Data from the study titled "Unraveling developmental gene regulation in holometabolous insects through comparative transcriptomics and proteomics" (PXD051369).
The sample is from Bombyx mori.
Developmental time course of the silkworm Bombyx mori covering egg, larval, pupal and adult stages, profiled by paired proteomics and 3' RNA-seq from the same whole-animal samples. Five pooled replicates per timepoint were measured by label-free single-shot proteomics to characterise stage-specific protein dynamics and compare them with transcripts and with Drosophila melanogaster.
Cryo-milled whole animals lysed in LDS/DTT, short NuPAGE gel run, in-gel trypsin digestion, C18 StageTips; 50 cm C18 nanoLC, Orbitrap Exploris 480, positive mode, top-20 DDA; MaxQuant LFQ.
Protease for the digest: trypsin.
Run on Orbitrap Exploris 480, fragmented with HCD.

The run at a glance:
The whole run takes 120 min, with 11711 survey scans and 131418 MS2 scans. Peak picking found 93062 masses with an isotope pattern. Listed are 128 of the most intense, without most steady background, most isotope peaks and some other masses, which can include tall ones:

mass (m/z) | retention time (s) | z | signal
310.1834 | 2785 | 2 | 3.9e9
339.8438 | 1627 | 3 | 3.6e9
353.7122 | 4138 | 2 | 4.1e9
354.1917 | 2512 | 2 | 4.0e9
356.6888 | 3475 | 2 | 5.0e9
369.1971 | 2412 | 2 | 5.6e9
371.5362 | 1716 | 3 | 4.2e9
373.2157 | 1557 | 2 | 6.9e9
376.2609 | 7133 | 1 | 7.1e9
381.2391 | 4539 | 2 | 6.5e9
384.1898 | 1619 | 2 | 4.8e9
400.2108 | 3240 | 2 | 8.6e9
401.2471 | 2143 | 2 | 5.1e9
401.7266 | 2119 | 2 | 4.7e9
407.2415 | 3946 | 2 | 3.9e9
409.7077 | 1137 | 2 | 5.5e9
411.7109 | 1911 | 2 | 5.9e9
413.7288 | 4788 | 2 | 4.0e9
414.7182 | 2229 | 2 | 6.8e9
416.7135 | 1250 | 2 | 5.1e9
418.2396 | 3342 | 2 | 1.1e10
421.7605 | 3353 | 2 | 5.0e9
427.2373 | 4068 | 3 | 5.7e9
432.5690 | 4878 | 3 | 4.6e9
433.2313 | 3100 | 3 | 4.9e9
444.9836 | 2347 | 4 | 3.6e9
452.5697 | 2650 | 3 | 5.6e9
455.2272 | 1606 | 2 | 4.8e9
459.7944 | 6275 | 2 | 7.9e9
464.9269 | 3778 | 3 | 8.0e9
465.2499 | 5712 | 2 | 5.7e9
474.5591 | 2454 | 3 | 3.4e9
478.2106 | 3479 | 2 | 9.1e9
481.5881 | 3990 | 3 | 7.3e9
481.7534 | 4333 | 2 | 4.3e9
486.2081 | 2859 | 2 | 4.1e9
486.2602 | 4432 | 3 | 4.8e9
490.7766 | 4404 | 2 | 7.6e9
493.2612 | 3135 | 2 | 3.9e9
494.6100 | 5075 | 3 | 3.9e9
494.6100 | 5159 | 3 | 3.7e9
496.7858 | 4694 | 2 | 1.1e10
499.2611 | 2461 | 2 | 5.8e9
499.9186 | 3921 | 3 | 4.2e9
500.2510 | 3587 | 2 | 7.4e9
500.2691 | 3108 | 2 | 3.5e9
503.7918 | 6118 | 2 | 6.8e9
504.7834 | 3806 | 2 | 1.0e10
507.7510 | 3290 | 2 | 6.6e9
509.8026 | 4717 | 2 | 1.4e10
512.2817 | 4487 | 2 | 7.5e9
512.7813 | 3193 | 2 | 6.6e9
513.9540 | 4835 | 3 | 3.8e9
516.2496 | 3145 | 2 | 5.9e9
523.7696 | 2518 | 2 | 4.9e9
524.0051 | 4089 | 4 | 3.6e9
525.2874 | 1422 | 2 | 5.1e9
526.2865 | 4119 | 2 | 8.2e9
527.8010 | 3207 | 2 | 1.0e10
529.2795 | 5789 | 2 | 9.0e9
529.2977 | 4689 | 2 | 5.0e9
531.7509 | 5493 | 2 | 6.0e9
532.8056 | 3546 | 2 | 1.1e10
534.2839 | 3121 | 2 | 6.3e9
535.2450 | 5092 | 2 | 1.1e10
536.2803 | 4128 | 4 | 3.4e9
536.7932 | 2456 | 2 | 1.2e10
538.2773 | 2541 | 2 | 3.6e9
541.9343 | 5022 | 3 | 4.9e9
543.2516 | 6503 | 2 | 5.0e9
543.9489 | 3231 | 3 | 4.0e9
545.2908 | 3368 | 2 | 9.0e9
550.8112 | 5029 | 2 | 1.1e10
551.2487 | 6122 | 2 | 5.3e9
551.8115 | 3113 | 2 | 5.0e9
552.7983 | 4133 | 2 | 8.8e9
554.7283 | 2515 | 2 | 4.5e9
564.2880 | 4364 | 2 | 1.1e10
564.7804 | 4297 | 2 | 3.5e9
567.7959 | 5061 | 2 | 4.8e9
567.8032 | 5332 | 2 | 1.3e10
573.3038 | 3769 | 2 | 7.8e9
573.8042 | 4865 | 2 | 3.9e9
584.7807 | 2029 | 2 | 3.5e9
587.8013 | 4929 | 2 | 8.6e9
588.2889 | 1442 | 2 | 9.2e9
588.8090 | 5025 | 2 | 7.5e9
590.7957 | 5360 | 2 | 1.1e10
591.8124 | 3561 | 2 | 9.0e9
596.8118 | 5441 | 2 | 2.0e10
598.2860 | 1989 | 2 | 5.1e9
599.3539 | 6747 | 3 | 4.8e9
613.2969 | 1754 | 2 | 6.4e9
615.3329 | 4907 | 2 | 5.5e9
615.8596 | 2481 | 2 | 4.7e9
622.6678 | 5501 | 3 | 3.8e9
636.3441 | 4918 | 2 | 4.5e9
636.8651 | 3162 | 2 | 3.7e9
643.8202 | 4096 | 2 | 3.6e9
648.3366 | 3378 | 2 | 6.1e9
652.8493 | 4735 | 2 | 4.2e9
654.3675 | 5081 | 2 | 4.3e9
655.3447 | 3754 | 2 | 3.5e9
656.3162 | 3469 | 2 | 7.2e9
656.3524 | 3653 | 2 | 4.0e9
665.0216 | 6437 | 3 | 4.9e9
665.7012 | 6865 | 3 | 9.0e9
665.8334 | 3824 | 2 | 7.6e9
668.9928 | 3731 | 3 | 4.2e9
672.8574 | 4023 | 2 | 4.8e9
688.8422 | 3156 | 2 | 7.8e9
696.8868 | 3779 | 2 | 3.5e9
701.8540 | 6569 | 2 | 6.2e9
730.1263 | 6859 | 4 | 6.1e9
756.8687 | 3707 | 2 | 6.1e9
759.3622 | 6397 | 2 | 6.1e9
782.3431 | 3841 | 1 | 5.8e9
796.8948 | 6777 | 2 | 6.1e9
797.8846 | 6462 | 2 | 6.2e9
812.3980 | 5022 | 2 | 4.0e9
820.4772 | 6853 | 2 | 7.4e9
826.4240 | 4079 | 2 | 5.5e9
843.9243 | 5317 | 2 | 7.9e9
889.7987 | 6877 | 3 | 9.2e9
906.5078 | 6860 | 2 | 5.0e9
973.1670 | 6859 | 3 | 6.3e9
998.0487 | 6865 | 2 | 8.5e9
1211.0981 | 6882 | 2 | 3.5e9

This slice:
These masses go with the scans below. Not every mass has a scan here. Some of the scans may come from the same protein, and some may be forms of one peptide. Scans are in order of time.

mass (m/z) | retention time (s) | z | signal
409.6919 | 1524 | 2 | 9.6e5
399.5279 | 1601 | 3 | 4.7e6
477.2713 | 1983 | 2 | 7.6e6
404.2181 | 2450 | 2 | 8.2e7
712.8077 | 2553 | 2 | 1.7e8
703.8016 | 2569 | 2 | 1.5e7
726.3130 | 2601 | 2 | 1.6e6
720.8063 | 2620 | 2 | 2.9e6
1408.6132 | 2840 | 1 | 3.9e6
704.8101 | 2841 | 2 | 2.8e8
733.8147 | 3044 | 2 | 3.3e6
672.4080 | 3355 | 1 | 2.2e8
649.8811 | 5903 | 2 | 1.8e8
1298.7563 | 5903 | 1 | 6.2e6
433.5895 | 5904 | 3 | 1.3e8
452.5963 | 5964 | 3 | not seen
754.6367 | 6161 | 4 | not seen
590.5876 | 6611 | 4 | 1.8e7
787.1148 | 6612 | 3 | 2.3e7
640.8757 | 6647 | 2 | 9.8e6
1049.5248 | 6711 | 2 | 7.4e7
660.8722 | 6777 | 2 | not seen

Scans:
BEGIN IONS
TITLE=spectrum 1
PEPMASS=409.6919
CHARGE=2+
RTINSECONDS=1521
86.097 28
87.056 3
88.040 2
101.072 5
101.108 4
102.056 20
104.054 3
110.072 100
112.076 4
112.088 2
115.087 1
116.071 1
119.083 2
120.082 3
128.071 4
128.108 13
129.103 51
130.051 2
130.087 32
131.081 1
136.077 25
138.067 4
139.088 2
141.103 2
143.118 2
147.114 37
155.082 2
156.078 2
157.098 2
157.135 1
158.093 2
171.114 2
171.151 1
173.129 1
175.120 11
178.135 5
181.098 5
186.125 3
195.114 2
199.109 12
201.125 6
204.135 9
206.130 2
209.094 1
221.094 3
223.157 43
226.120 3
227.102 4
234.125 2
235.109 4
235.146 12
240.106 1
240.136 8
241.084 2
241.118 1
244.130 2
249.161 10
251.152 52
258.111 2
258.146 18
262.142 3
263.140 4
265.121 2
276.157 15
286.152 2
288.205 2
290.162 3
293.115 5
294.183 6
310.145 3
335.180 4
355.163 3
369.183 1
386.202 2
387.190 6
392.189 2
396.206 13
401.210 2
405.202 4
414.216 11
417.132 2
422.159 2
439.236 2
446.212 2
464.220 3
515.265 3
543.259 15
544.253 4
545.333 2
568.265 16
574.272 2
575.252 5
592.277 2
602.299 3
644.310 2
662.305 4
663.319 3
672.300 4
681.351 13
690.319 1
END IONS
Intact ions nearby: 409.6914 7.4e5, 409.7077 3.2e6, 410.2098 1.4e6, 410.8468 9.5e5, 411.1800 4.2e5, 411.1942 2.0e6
Fragment annotation:
147.114 y1
204.135 y2
335.180 y3
464.220 y4
592.277 y5
663.319 y6
227.102 b2
355.163 b3
129.103 y1-18
130.087 y1-17
186.125 y2-18
446.212 y4-18
574.272 y5-18
575.252 y5-17
209.094 b2-18
128.071 a1
199.109 a2
101.072 immonium Q
101.108 immonium K
102.056 immonium E
104.054 immonium M
What it could be:
- [+26.0157]-EAQEMGK: 0.85

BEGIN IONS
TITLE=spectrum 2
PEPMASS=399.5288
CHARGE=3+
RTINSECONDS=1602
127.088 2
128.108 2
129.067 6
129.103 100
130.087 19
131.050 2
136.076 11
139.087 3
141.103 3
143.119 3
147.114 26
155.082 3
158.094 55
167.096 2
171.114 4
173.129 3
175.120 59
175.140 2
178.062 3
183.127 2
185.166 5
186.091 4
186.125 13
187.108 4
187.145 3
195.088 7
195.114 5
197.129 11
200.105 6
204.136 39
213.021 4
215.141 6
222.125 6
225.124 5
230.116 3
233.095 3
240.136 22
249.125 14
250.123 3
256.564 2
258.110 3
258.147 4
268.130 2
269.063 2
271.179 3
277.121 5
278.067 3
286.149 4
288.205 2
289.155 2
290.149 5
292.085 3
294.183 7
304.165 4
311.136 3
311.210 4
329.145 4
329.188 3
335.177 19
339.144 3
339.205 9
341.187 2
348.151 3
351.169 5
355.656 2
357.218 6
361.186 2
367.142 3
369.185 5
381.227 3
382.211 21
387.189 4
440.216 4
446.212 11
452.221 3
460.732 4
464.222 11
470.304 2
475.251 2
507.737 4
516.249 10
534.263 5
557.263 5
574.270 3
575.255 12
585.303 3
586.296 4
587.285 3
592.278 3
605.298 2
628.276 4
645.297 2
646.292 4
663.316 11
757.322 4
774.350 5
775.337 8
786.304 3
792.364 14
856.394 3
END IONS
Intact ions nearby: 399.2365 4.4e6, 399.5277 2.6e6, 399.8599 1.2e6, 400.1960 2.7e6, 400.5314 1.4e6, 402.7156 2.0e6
Relative to scan 1, this peptide measures about 378.20 Da heavier. The peaks in common include scan 1's y1, y2, y3, y4, y5 and y6. Moved by the same mass: that scan's b2 to 605.298 (b5 here).
Fragment annotation:
147.114 y1
204.136 y2
335.177 y3
464.222 y4
592.278 y5
663.316 y6
792.364 y7
460.732 y8^2
277.121 b2
534.263 b4
605.298 b5
129.103 y1-18
130.087 y1-17
186.125 y2-18
187.108 y2-17
446.212 y4-18
574.270 y5-18
575.255 y5-17
646.292 y6-17
774.350 y7-18
775.337 y7-17
452.221 y8-17^2
516.249 b4-18
587.285 b5-18
249.125 a2
311.136 EAQ-18 internal
329.145 EAQ internal
387.189 EKE internal
What it could be:
- FEKEAQEMGK: 0.99

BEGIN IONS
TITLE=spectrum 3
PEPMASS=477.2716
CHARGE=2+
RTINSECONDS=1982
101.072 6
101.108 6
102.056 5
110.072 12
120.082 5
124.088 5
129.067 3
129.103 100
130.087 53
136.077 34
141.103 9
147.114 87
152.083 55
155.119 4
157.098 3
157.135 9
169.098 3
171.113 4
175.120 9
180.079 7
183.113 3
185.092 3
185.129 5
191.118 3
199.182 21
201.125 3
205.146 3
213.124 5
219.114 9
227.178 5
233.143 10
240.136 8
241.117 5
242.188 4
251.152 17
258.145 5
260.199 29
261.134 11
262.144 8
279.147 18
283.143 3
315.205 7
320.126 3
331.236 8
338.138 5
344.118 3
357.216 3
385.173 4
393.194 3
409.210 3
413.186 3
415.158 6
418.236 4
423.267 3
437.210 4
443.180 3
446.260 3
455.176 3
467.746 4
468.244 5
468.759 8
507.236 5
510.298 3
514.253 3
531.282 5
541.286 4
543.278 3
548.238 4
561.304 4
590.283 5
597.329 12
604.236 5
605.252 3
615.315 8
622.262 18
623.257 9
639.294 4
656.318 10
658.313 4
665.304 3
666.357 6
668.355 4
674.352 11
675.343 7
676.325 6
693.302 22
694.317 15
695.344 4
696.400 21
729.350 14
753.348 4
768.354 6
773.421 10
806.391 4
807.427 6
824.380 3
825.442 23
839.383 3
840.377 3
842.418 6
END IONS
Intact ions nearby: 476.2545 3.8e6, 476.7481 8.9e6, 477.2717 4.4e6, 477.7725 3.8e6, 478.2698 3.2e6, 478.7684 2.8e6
Fragment annotation:
147.114 y1
260.199 y2
423.267 y3
510.298 y4
597.329 y5
696.400 y6
825.442 y7
258.145 b2
357.216 b3
531.282 b5
807.427 b7
129.103 y1-18
130.087 y1-17
242.188 y2-18
240.136 b2-18
241.117 b2-17
514.253 b5-17
101.108 a1
468.759 precursor-17^2
320.126 SSY-18 internal
338.138 SSY internal
437.210 VSSY internal
102.056 immonium E
136.077 immonium Y
What it could be:
- KEVSSYIK: 0.99

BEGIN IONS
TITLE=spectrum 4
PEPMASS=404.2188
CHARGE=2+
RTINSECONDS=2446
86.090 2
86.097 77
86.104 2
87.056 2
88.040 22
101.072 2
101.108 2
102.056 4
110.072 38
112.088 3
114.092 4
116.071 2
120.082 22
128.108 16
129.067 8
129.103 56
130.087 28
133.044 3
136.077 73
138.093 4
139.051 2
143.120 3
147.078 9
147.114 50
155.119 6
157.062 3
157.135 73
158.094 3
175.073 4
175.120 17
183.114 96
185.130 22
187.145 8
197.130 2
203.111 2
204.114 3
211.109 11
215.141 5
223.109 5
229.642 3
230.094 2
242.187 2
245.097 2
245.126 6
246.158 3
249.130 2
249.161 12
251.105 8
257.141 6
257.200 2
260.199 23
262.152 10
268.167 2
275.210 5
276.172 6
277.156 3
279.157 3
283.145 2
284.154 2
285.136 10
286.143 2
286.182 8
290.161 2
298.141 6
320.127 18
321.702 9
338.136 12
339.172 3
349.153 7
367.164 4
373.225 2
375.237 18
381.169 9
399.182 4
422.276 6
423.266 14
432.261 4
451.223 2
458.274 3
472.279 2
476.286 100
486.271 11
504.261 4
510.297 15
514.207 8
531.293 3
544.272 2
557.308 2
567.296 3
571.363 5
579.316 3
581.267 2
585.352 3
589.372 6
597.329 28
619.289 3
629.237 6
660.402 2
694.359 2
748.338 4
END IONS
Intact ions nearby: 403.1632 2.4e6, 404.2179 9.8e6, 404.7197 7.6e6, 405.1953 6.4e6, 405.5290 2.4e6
Compared with scan 3, this peptide measures about 146.11 Da lighter. The peaks in common include that scan's y1, y2, y3, y4 and y5. Moved by the same mass: scan 3's b3 to 211.109 (b2 here).
Fragment annotation:
147.114 y1
260.199 y2
423.266 y3
510.297 y4
597.329 y5
211.109 b2
298.141 b3
129.103 y1-18
130.087 y1-17
242.187 y2-18
579.316 y5-18
290.161 y5-18^2
367.164 b4-18
183.114 a2
320.127 SSY-18 internal
338.136 SSY internal
451.223 SSYI internal
86.097 immonium L/I
101.108 immonium K
102.056 immonium E
136.077 immonium Y
What it could be:
- [-18.0106]-EVSSYIK: 0.70

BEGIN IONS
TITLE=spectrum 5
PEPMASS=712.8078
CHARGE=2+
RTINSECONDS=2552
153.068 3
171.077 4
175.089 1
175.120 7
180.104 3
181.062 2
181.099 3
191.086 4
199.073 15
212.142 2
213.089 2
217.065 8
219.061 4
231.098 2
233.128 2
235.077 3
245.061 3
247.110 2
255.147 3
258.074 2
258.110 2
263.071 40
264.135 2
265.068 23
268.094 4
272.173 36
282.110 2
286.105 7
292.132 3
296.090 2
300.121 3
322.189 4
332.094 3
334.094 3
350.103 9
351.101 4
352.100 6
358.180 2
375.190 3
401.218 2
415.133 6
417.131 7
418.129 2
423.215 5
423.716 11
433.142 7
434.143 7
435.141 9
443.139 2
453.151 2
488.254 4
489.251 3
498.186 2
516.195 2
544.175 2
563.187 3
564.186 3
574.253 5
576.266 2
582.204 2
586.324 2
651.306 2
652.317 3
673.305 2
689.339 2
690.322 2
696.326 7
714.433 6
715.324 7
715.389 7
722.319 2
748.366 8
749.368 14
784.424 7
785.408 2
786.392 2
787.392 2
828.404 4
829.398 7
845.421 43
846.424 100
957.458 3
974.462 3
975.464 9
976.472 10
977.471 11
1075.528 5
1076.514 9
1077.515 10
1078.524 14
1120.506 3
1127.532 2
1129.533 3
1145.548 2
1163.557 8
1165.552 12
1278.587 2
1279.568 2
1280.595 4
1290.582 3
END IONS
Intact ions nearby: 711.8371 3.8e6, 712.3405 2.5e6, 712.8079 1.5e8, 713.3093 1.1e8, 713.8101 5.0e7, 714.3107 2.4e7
Fragment annotation:
175.120 y1
272.173 y2
401.218 y3
488.254 y4
748.366 y6
845.421 y7
423.215 y7^2
974.462 y8
263.071 b2
350.103 b3
255.147 y2-17
199.073 b2-64
245.061 b2-18
286.105 b3-64
332.094 b3-18
433.142 b4-18
516.195 b5-64
235.077 a2
358.180 PPY internal
574.253 PPYSE internal
What it could be:
- M[+15.9949]DSTEPPYSEPR: 0.99

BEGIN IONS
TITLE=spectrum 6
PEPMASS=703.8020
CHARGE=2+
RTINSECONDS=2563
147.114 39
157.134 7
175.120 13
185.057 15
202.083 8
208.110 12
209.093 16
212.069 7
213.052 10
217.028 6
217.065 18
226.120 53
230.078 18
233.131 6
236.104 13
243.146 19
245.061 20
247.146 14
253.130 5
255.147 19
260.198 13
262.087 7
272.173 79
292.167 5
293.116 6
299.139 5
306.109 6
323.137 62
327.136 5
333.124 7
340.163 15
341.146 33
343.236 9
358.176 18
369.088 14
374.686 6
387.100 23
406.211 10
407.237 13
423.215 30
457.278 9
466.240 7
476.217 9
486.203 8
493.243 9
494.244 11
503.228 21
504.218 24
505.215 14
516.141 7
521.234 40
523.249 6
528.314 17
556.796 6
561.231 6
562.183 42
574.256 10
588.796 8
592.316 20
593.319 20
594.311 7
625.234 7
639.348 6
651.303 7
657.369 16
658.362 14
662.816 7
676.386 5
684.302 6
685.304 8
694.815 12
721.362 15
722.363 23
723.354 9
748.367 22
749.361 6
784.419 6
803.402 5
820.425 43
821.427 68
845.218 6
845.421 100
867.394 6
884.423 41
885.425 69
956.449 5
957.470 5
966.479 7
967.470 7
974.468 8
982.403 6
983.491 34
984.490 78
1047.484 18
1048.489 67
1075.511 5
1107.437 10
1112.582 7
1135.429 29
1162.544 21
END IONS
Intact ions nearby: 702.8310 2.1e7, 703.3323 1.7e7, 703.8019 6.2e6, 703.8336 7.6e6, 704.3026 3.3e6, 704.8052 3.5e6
Relative to scan 5, the neutral mass is about 18.01 Da lighter. The peaks in common include scan 5's y1, y2, y6, y7, y7^2 and y8. Shifted by that mass: that scan's b2 to 245.061.
Fragment annotation:
175.120 y1
272.173 y2
748.367 y6
374.686 y6^2
845.421 y7
423.215 y7^2
974.468 y8
1075.511 y9
1162.544 y10
245.061 b2
562.183 b5
1135.429 b10
255.147 y2-17
956.449 y8-18
217.065 a2
1107.437 a10
358.176 PPY internal
574.256 PPYSE internal
What it could be:
- M[+15.9949]D[-18.0106]STEPPYSEPR: 0.90

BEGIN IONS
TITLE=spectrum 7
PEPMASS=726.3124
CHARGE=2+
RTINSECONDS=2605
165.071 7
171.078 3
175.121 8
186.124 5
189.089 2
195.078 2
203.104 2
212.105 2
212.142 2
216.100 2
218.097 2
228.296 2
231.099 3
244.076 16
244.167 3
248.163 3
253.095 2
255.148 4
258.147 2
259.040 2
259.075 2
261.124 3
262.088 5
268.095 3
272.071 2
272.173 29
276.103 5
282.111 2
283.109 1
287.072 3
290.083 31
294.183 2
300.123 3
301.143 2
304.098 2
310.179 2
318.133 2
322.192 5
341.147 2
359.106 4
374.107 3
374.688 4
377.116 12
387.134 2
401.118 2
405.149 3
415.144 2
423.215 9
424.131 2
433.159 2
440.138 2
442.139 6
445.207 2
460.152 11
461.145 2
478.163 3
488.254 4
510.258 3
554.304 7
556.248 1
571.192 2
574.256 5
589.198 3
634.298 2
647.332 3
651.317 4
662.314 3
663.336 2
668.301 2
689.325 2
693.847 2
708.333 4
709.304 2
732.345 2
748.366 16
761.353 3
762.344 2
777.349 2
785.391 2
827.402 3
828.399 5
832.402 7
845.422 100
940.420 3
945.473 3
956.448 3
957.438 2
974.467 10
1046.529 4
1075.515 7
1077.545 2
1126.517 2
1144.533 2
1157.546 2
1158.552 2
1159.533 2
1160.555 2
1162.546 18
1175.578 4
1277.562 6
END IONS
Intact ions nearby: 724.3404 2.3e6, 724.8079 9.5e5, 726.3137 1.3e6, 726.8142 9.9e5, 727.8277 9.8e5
Against scan 5, the neutral mass is about 27.01 Da heavier. Recurring here: that scan's y1, y2, y4, y6, y7, y7^2 and y8. Moved by the same mass: that scan's b2 to 290.083, b3 to 377.116.
Fragment annotation:
175.121 y1
272.173 y2
488.254 y4
651.317 y5
748.366 y6
374.688 y6^2
845.422 y7
423.215 y7^2
974.467 y8
1075.515 y9
1162.546 y10
1277.562 y11
290.083 b2
377.116 b3
478.163 b4
255.148 y2-17
828.399 y7-17
956.448 y8-18
957.438 y8-17
1144.533 y10-18
272.071 b2-18
359.106 b3-18
460.152 b4-18
589.198 b5-18
262.088 a2
171.078 ST-18 internal
189.089 ST internal
203.104 TE-28 internal
231.099 TE internal
261.124 PY internal
300.123 STE-18 internal
318.133 STE internal
433.159 DSTE internal
574.256 PPYSE internal
What it could be:
- [+43.0058]-MDSTEPPYSEPR: 0.85

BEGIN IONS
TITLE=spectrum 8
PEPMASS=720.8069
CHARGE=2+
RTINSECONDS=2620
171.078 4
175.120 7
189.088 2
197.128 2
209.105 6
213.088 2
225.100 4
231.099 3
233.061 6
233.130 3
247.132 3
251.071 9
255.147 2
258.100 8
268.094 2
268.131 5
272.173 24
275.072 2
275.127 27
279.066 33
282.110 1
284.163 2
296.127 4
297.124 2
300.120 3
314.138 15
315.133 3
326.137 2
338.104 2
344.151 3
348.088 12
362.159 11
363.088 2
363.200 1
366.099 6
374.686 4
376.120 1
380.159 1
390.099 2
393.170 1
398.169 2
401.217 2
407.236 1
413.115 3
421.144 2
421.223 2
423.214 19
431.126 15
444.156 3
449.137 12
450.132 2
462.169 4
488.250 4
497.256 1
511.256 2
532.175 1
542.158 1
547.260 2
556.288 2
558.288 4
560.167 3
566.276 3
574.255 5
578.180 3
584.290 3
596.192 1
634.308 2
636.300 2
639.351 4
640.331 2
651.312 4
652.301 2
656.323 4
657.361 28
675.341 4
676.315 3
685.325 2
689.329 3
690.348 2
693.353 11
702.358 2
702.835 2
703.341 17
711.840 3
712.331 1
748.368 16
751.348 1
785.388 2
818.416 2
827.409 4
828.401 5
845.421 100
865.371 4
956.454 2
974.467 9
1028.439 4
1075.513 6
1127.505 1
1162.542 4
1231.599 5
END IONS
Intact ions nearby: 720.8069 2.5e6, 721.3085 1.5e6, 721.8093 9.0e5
Relative to scan 7, the neutral mass is about 11.01 Da lighter. Shared peaks include that scan's y5, y6, y6^2, y7, y7^2, y8, y9 and y10. Moved by the same mass: scan 7's b2 to 279.066, b3 to 366.099.
Fragment annotation:
175.120 y1
272.173 y2
401.217 y3
488.250 y4
651.312 y5
748.368 y6
374.686 y6^2
845.421 y7
423.214 y7^2
974.467 y8
1075.513 y9
1162.542 y10
279.066 b2
366.099 b3
596.192 b5
255.147 y2-17
827.409 y7-18
828.401 y7-17
956.454 y8-18
348.088 b3-18
449.137 b4-18
578.180 b5-18
251.071 a2
338.104 a3
171.078 ST-18 internal
189.088 ST internal
213.088 TE-18 internal
231.099 TE internal
296.127 SEP-18 internal
314.138 SEP internal
574.255 PPYSE internal
What it could be:
- M[+31.9898]DSTEPPYSEPR: 0.85

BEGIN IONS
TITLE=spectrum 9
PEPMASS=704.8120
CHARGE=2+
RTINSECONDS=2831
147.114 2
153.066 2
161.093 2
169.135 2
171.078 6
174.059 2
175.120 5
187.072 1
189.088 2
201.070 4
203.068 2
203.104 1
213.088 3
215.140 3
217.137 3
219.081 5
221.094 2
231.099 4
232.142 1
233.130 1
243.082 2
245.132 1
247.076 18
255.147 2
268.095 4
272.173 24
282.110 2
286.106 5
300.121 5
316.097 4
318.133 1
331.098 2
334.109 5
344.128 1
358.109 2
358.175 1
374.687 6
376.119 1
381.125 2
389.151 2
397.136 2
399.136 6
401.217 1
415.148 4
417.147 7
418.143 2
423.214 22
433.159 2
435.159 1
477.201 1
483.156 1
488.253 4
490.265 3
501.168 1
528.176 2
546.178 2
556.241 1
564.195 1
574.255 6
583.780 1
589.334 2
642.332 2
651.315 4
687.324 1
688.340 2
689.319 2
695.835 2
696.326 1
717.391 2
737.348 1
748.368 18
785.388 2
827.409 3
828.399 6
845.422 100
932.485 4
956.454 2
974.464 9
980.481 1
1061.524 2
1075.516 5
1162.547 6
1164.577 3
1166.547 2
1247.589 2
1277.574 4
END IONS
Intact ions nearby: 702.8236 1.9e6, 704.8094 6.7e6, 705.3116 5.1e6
Against scan 5, the neutral mass is about 15.99 Da lighter. The peaks in common include that scan's y1, y2, y3, y4, y6, y7, y7^2 and y8. Shifted by that mass: that scan's b2 to 247.076, b3 to 334.109.
Fragment annotation:
175.120 y1
272.173 y2
401.217 y3
488.253 y4
651.315 y5
748.368 y6
374.687 y6^2
845.422 y7
423.214 y7^2
974.464 y8
1075.516 y9
1162.547 y10
1277.574 y11
247.076 b2
334.109 b3
435.159 b4
564.195 b5
255.147 y2-17
827.409 y7-18
828.399 y7-17
956.454 y8-18
316.097 b3-18
417.147 b4-18
219.081 a2
161.093 ST-28 internal
171.078 ST-18 internal
189.088 ST internal
203.068 DS internal
203.104 TE-28 internal
213.088 TE-18 internal
231.099 TE internal
300.121 STE-18 internal
318.133 STE internal
433.159 DSTE internal
477.201 PYSE internal
574.255 PPYSE internal
What it could be:
- MDSTEPPYSEPR: 0.99

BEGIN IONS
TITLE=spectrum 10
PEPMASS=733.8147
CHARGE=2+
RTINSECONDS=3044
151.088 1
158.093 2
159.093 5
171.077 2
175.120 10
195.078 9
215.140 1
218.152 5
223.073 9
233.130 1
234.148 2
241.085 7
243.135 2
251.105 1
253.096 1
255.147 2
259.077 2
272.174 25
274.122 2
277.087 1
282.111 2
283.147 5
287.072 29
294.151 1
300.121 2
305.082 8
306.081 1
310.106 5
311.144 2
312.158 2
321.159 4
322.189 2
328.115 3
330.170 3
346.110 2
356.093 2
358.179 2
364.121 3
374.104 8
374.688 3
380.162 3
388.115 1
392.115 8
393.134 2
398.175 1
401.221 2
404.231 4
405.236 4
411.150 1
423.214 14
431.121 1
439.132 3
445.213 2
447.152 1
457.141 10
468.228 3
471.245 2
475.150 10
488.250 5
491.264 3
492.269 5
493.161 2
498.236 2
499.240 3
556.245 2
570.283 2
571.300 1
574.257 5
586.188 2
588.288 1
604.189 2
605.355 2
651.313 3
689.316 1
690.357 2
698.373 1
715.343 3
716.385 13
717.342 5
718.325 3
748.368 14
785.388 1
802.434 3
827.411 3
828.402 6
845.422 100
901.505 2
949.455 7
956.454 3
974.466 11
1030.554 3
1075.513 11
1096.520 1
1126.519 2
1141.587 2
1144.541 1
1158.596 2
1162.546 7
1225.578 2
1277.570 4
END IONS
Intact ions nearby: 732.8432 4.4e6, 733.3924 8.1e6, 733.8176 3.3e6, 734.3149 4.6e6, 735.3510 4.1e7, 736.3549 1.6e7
Compared with scan 5, the neutral mass is about 42.01 Da heavier. Recurring here: that scan's y1, y2, y3, y4, y6, y7, y7^2 and y8. Moved by the same mass: scan 5's b2 to 305.082, b3 to 392.115.
Fragment annotation:
175.120 y1
272.174 y2
401.221 y3
488.250 y4
651.313 y5
748.368 y6
374.688 y6^2
845.422 y7
423.214 y7^2
974.466 y8
1075.513 y9
1162.546 y10
1277.570 y11
305.082 b2
392.115 b3
493.161 b4
158.093 y1-17
255.147 y2-17
827.411 y7-18
828.402 y7-17
956.454 y8-18
1144.541 y10-18
241.085 b2-64
287.072 b2-18
328.115 b3-64
374.104 b3-18
475.150 b4-18
277.087 a2
364.121 a3
251.105 YS internal
358.179 PPY internal
445.213 PPYS internal
574.257 PPYSE internal
What it could be:
- [+42.0106]-M[+15.9949]DSTEPPYSEPR: 0.90

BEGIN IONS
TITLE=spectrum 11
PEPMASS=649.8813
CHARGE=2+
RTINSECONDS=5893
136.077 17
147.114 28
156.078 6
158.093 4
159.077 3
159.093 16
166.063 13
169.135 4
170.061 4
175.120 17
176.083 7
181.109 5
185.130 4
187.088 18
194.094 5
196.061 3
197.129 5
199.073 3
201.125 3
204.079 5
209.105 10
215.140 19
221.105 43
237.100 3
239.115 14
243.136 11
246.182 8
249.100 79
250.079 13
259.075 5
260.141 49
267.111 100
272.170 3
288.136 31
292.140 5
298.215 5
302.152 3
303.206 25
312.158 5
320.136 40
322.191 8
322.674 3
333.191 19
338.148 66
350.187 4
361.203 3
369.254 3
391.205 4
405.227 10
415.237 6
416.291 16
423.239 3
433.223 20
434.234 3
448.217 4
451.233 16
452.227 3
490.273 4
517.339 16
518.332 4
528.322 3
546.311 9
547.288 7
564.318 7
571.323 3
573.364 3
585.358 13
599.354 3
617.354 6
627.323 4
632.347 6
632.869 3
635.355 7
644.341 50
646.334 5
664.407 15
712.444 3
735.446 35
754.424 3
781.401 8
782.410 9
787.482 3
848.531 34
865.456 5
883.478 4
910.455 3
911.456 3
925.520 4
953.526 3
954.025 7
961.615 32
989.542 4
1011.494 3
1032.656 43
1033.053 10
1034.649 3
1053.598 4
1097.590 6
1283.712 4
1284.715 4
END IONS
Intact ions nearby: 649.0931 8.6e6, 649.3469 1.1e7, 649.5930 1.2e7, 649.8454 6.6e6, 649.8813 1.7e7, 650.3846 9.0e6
Fragment annotation:
147.114 y1
246.182 y2
303.206 y3
416.291 y4
517.339 y5
664.407 y6
735.446 y7
848.531 y8
961.615 y9
1032.656 y10
585.358 y11^2
267.111 b2
338.148 b3
451.233 b4
564.318 b5
635.355 b6
883.478 b8
249.100 b2-18
320.136 b3-18
433.223 b4-18
546.311 b5-18
865.456 b8-18
239.115 a2
423.239 a4
181.109 HA-28 internal
185.130 AL internal
197.129 TL-18 internal
209.105 HA internal
215.140 TL internal
298.215 ALL internal
322.191 HAL internal
369.254 ALLA internal
What it could be:
- EHALLAFTLGVK: 0.99

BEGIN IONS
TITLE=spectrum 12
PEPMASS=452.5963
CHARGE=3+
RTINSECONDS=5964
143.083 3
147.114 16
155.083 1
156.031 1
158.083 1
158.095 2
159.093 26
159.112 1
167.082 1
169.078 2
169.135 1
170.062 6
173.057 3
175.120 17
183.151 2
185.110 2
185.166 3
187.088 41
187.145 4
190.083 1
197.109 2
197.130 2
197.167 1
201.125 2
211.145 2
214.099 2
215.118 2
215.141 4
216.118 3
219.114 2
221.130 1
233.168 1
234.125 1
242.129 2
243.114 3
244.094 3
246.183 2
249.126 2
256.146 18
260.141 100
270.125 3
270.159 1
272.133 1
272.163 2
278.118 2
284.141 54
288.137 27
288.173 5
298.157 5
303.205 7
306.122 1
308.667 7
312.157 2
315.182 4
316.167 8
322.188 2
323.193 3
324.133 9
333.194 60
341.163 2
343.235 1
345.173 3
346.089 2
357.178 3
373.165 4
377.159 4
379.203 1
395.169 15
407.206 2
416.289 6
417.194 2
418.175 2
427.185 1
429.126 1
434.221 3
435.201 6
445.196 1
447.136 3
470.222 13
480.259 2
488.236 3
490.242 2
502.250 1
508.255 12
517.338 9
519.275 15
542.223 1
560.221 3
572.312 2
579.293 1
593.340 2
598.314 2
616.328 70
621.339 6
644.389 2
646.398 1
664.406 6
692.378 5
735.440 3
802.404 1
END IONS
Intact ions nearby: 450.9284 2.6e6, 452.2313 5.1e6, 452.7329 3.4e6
Fragment annotation:
147.114 y1
246.183 y2
303.205 y3
416.289 y4
517.338 y5
664.406 y6
735.440 y7
324.133 b2
395.169 b3
508.255 b4
621.339 b5
692.378 b6
646.398 y6-18
306.122 b2-18
377.159 b3-18
490.242 b4-18
480.259 a4
What it could be:
- EH[+57.0215]ALLAFTLGVK: 0.25
- [+57.0215]-EHALLAFTLGVK: 0.10

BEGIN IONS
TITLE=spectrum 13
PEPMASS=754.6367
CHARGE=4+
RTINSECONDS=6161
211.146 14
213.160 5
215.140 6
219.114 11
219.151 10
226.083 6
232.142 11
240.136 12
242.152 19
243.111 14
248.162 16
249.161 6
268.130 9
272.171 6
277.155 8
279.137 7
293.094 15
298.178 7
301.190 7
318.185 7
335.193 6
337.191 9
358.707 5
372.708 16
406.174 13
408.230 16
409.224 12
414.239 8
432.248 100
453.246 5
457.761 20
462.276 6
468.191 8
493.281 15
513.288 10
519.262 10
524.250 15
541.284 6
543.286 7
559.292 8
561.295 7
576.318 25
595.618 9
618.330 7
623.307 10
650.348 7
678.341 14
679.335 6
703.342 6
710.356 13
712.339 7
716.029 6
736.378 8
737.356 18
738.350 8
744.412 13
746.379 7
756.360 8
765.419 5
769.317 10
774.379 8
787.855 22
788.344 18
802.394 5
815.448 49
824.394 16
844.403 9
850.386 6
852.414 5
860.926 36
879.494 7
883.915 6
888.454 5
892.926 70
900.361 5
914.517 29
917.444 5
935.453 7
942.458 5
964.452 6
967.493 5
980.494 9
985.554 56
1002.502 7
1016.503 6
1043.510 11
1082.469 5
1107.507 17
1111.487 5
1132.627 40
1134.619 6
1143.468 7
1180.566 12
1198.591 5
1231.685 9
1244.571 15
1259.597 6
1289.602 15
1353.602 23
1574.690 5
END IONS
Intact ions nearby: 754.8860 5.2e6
Fragment annotation:
248.162 y2
335.193 y3
432.248 y4
561.295 y5
935.453 y8
1107.507 y10
1244.571 y11
1574.690 y14
787.855 y14^2
844.403 y15^2
892.926 y16^2
595.618 y16^3
942.458 y17^2
462.276 b4
576.318 b5
337.191 b6^2
744.412 b7
372.708 b7^2
815.448 b8
408.230 b8^2
914.517 b9
457.761 b9^2
985.554 b10
493.281 b10^2
1132.627 b11
1231.685 b12
414.239 y4-18
543.286 y5-18
917.444 y8-18
1043.510 y10-64
1180.566 y11-64
860.926 y16-64^2
883.915 y16-18^2
559.292 b5-17
211.146 PI internal
219.114 AF internal
240.136 PAA internal
242.152 AAV internal
298.178 PIS internal
318.185 VAF internal
541.284 PISGW internal
678.341 PISGWH internal
What it could be:
- KIGYNPAAVAFVPISGWHGDNM[+15.9949]LEPSTK: 0.99

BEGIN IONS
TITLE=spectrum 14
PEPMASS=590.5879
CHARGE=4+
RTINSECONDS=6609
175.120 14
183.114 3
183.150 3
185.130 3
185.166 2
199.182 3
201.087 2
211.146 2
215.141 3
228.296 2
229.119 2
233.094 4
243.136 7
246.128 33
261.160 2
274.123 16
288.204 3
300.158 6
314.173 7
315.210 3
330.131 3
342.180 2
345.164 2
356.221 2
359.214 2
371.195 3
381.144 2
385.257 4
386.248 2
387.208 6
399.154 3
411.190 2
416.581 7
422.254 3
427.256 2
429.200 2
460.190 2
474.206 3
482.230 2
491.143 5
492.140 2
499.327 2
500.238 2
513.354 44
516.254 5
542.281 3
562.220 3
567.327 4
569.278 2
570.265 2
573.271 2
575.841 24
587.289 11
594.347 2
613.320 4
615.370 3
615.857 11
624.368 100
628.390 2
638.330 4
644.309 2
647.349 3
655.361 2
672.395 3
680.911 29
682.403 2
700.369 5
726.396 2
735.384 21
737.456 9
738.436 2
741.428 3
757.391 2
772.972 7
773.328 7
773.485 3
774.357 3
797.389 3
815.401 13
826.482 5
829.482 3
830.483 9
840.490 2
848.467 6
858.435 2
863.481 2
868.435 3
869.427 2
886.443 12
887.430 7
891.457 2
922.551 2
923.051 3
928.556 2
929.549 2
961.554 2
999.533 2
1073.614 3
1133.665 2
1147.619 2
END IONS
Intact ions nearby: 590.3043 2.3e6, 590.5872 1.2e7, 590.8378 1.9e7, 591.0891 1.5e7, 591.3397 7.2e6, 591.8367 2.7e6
Fragment annotation:
175.120 y1
288.204 y2
385.257 y3
513.354 y4
826.482 y7
575.841 y10^2
624.368 y11^2
416.581 y11^3
680.911 y12^2
737.456 y13^2
772.972 y14^2
830.483 y15^2
922.551 y17^2
615.370 y17^3
274.123 b2
387.208 b3
516.254 b4
587.289 b5
700.369 b6
815.401 b7
886.443 b8
999.533 b9
567.327 y10-17^2
615.857 y11-17^2
672.395 y12-17^2
569.278 b5-18
797.389 b7-18
868.435 b8-18
246.128 a2
359.214 a3
183.150 LP-28 internal
185.130 AL internal
201.087 EA internal
211.146 LP internal
215.141 IE-28 internal
229.119 LD internal
243.136 IE internal
300.158 ALD internal
314.173 IEA internal
356.221 LIE internal
371.195 ALDA internal
422.254 PPAR internal
427.256 LIEA internal
429.200 EALD internal
638.330 PARPTD internal
923.051 y17^2 isotope
What it could be:
- C[+57.0215]LIEALDAILPPARPTDKPLR: 0.99

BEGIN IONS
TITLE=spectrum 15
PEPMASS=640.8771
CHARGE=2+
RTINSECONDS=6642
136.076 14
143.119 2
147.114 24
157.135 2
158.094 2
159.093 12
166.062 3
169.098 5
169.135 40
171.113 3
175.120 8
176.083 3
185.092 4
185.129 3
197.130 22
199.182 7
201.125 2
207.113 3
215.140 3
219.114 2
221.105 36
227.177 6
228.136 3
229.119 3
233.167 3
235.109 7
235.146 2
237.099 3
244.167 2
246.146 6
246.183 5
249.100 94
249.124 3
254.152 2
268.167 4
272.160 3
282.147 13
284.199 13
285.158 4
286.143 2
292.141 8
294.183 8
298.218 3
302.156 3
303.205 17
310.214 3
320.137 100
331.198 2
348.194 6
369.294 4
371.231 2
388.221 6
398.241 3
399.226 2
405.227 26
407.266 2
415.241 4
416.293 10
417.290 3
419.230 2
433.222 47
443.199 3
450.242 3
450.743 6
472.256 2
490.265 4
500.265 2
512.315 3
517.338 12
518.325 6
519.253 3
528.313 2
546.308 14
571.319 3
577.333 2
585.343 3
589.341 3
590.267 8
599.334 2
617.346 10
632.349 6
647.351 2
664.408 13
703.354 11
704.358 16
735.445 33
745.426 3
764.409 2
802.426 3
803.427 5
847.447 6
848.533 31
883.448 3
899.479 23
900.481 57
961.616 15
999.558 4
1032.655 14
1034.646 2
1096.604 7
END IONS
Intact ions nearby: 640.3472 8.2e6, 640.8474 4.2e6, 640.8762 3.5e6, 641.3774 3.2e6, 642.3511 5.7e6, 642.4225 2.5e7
Against scan 11, this peptide measures about 18.01 Da lighter. The peaks in common include that scan's y3, y4, y5, y6, y7, y8, y9 and y10. Shifted by that mass: scan 11's b2 to 249.100, b3 to 320.137, b4 to 433.222, b5 to 546.308, b6 to 617.346.
Fragment annotation:
147.114 y1
246.183 y2
303.205 y3
416.293 y4
517.338 y5
664.408 y6
735.445 y7
848.533 y8
961.616 y9
1032.655 y10
249.100 b2
320.137 b3
433.222 b4
546.308 b5
617.346 b6
764.409 b7
599.334 b6-18
847.447 b8-18
221.105 a2
292.141 a3
405.227 a4
143.119 LG-28 internal
157.135 AL-28 internal
171.113 LG internal
185.129 AL internal
197.130 TL-18 internal
199.182 LL-28 internal
215.140 TL internal
219.114 AF internal
227.177 LL internal
249.124 FT internal
254.152 TLG-18 internal
272.160 TLG internal
371.231 TLGV internal
419.230 FTLG internal
What it could be:
- [-18.0106]-EHALLAFTLGVK: 0.75

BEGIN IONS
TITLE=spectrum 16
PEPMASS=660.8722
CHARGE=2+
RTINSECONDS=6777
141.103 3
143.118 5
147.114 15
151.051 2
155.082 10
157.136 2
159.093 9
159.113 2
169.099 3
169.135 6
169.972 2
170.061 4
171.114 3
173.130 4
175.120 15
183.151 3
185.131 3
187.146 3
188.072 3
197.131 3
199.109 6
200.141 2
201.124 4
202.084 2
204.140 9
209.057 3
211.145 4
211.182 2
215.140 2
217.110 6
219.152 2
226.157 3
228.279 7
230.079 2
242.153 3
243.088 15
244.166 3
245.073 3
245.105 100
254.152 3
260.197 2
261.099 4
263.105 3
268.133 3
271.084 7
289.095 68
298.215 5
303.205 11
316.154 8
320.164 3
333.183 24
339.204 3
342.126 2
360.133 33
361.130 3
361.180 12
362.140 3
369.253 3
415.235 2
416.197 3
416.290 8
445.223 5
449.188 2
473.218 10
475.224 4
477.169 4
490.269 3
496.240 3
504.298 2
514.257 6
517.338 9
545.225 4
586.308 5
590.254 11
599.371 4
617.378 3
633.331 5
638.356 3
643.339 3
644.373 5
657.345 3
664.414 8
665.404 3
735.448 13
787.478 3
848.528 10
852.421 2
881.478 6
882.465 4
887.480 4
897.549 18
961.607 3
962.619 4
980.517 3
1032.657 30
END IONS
Relative to scan 11, the neutral mass is about 21.98 Da heavier. Shared peaks include scan 11's y3, y4, y5, y6, y7, y8, y9 and y10. Shifted by that mass: that scan's b2 to 289.095, b3 to 360.133, b4 to 473.218, b5 to 586.308, b6 to 657.345.
Fragment annotation:
147.114 y1
303.205 y3
416.290 y4
517.338 y5
664.414 y6
735.448 y7
848.528 y8
961.607 y9
1032.657 y10
289.095 b2
360.133 b3
473.218 b4
586.308 b5
657.345 b6
271.084 b2-18
342.126 b3-18
320.164 b6-18^2
261.099 a2
445.223 a4
298.215 ALL internal
369.253 ALLA internal
What it could be:
- EHALLAFTLGVK and a sodium ion in place of a proton (+21.982 Da), position not fixed by the fragments: 0.90

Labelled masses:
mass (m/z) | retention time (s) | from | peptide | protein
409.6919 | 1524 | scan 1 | [+26.0157]-EAQEMGK | Elongation factor 1-alpha (P29520)
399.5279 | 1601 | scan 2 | FEKEAQEMGK | Elongation factor 1-alpha (P29520)
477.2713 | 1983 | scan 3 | KEVSSYIK | Elongation factor 1-alpha (P29520)
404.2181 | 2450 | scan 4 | [-18.0106]-EVSSYIK (uncertain) | Elongation factor 1-alpha (P29520), if the peptide is right
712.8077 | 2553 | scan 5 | M[+15.9949]DSTEPPYSEPR | Elongation factor 1-alpha (P29520)
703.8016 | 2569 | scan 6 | M[+15.9949]D[-18.0106]STEPPYSEPR | Elongation factor 1-alpha (P29520)
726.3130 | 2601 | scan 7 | [+43.0058]-MDSTEPPYSEPR | Elongation factor 1-alpha (P29520)
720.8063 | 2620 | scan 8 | M[+31.9898]DSTEPPYSEPR | Elongation factor 1-alpha (P29520)
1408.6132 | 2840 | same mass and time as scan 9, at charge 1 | MDSTEPPYSEPR | Elongation factor 1-alpha (P29520)
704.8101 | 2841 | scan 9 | MDSTEPPYSEPR | Elongation factor 1-alpha (P29520)
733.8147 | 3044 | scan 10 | [+42.0106]-M[+15.9949]DSTEPPYSEPR | Elongation factor 1-alpha (P29520)
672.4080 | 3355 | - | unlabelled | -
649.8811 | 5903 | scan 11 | EHALLAFTLGVK | Elongation factor 1-alpha (P29520)
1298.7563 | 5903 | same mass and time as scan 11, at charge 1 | EHALLAFTLGVK | Elongation factor 1-alpha (P29520)
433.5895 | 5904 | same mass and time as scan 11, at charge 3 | EHALLAFTLGVK | Elongation factor 1-alpha (P29520)
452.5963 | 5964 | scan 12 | EH[+57.0215]ALLAFTLGVK (only a guess) | Elongation factor 1-alpha (P29520), if the peptide is right
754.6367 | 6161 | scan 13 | KIGYNPAAVAFVPISGWHGDNM[+15.9949]LEPSTK | Elongation factor 1-alpha (P29520)
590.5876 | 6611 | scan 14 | C[+57.0215]LIEALDAILPPARPTDKPLR | a variant or close relative of Elongation factor 1-alpha (P29520)
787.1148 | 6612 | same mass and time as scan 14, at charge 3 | C[+57.0215]LIEALDAILPPARPTDKPLR | a variant or close relative of Elongation factor 1-alpha (P29520)
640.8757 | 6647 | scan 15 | [-18.0106]-EHALLAFTLGVK (uncertain) | Elongation factor 1-alpha (P29520), if the peptide is right
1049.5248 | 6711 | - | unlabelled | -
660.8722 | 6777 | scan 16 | EHALLAFTLGVK with a sodium ion in place of a proton (+21.982 Da) (unlocalised) | Elongation factor 1-alpha (P29520)

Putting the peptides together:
- Scans 1, 2, 3, 5, 6, 7, 8, 9, 10, 11, 13, 14 and 16: 7 peptides of Elongation factor 1-alpha (P29520) or of its close relatives. Scans 4, 12 and 15 may belong here too.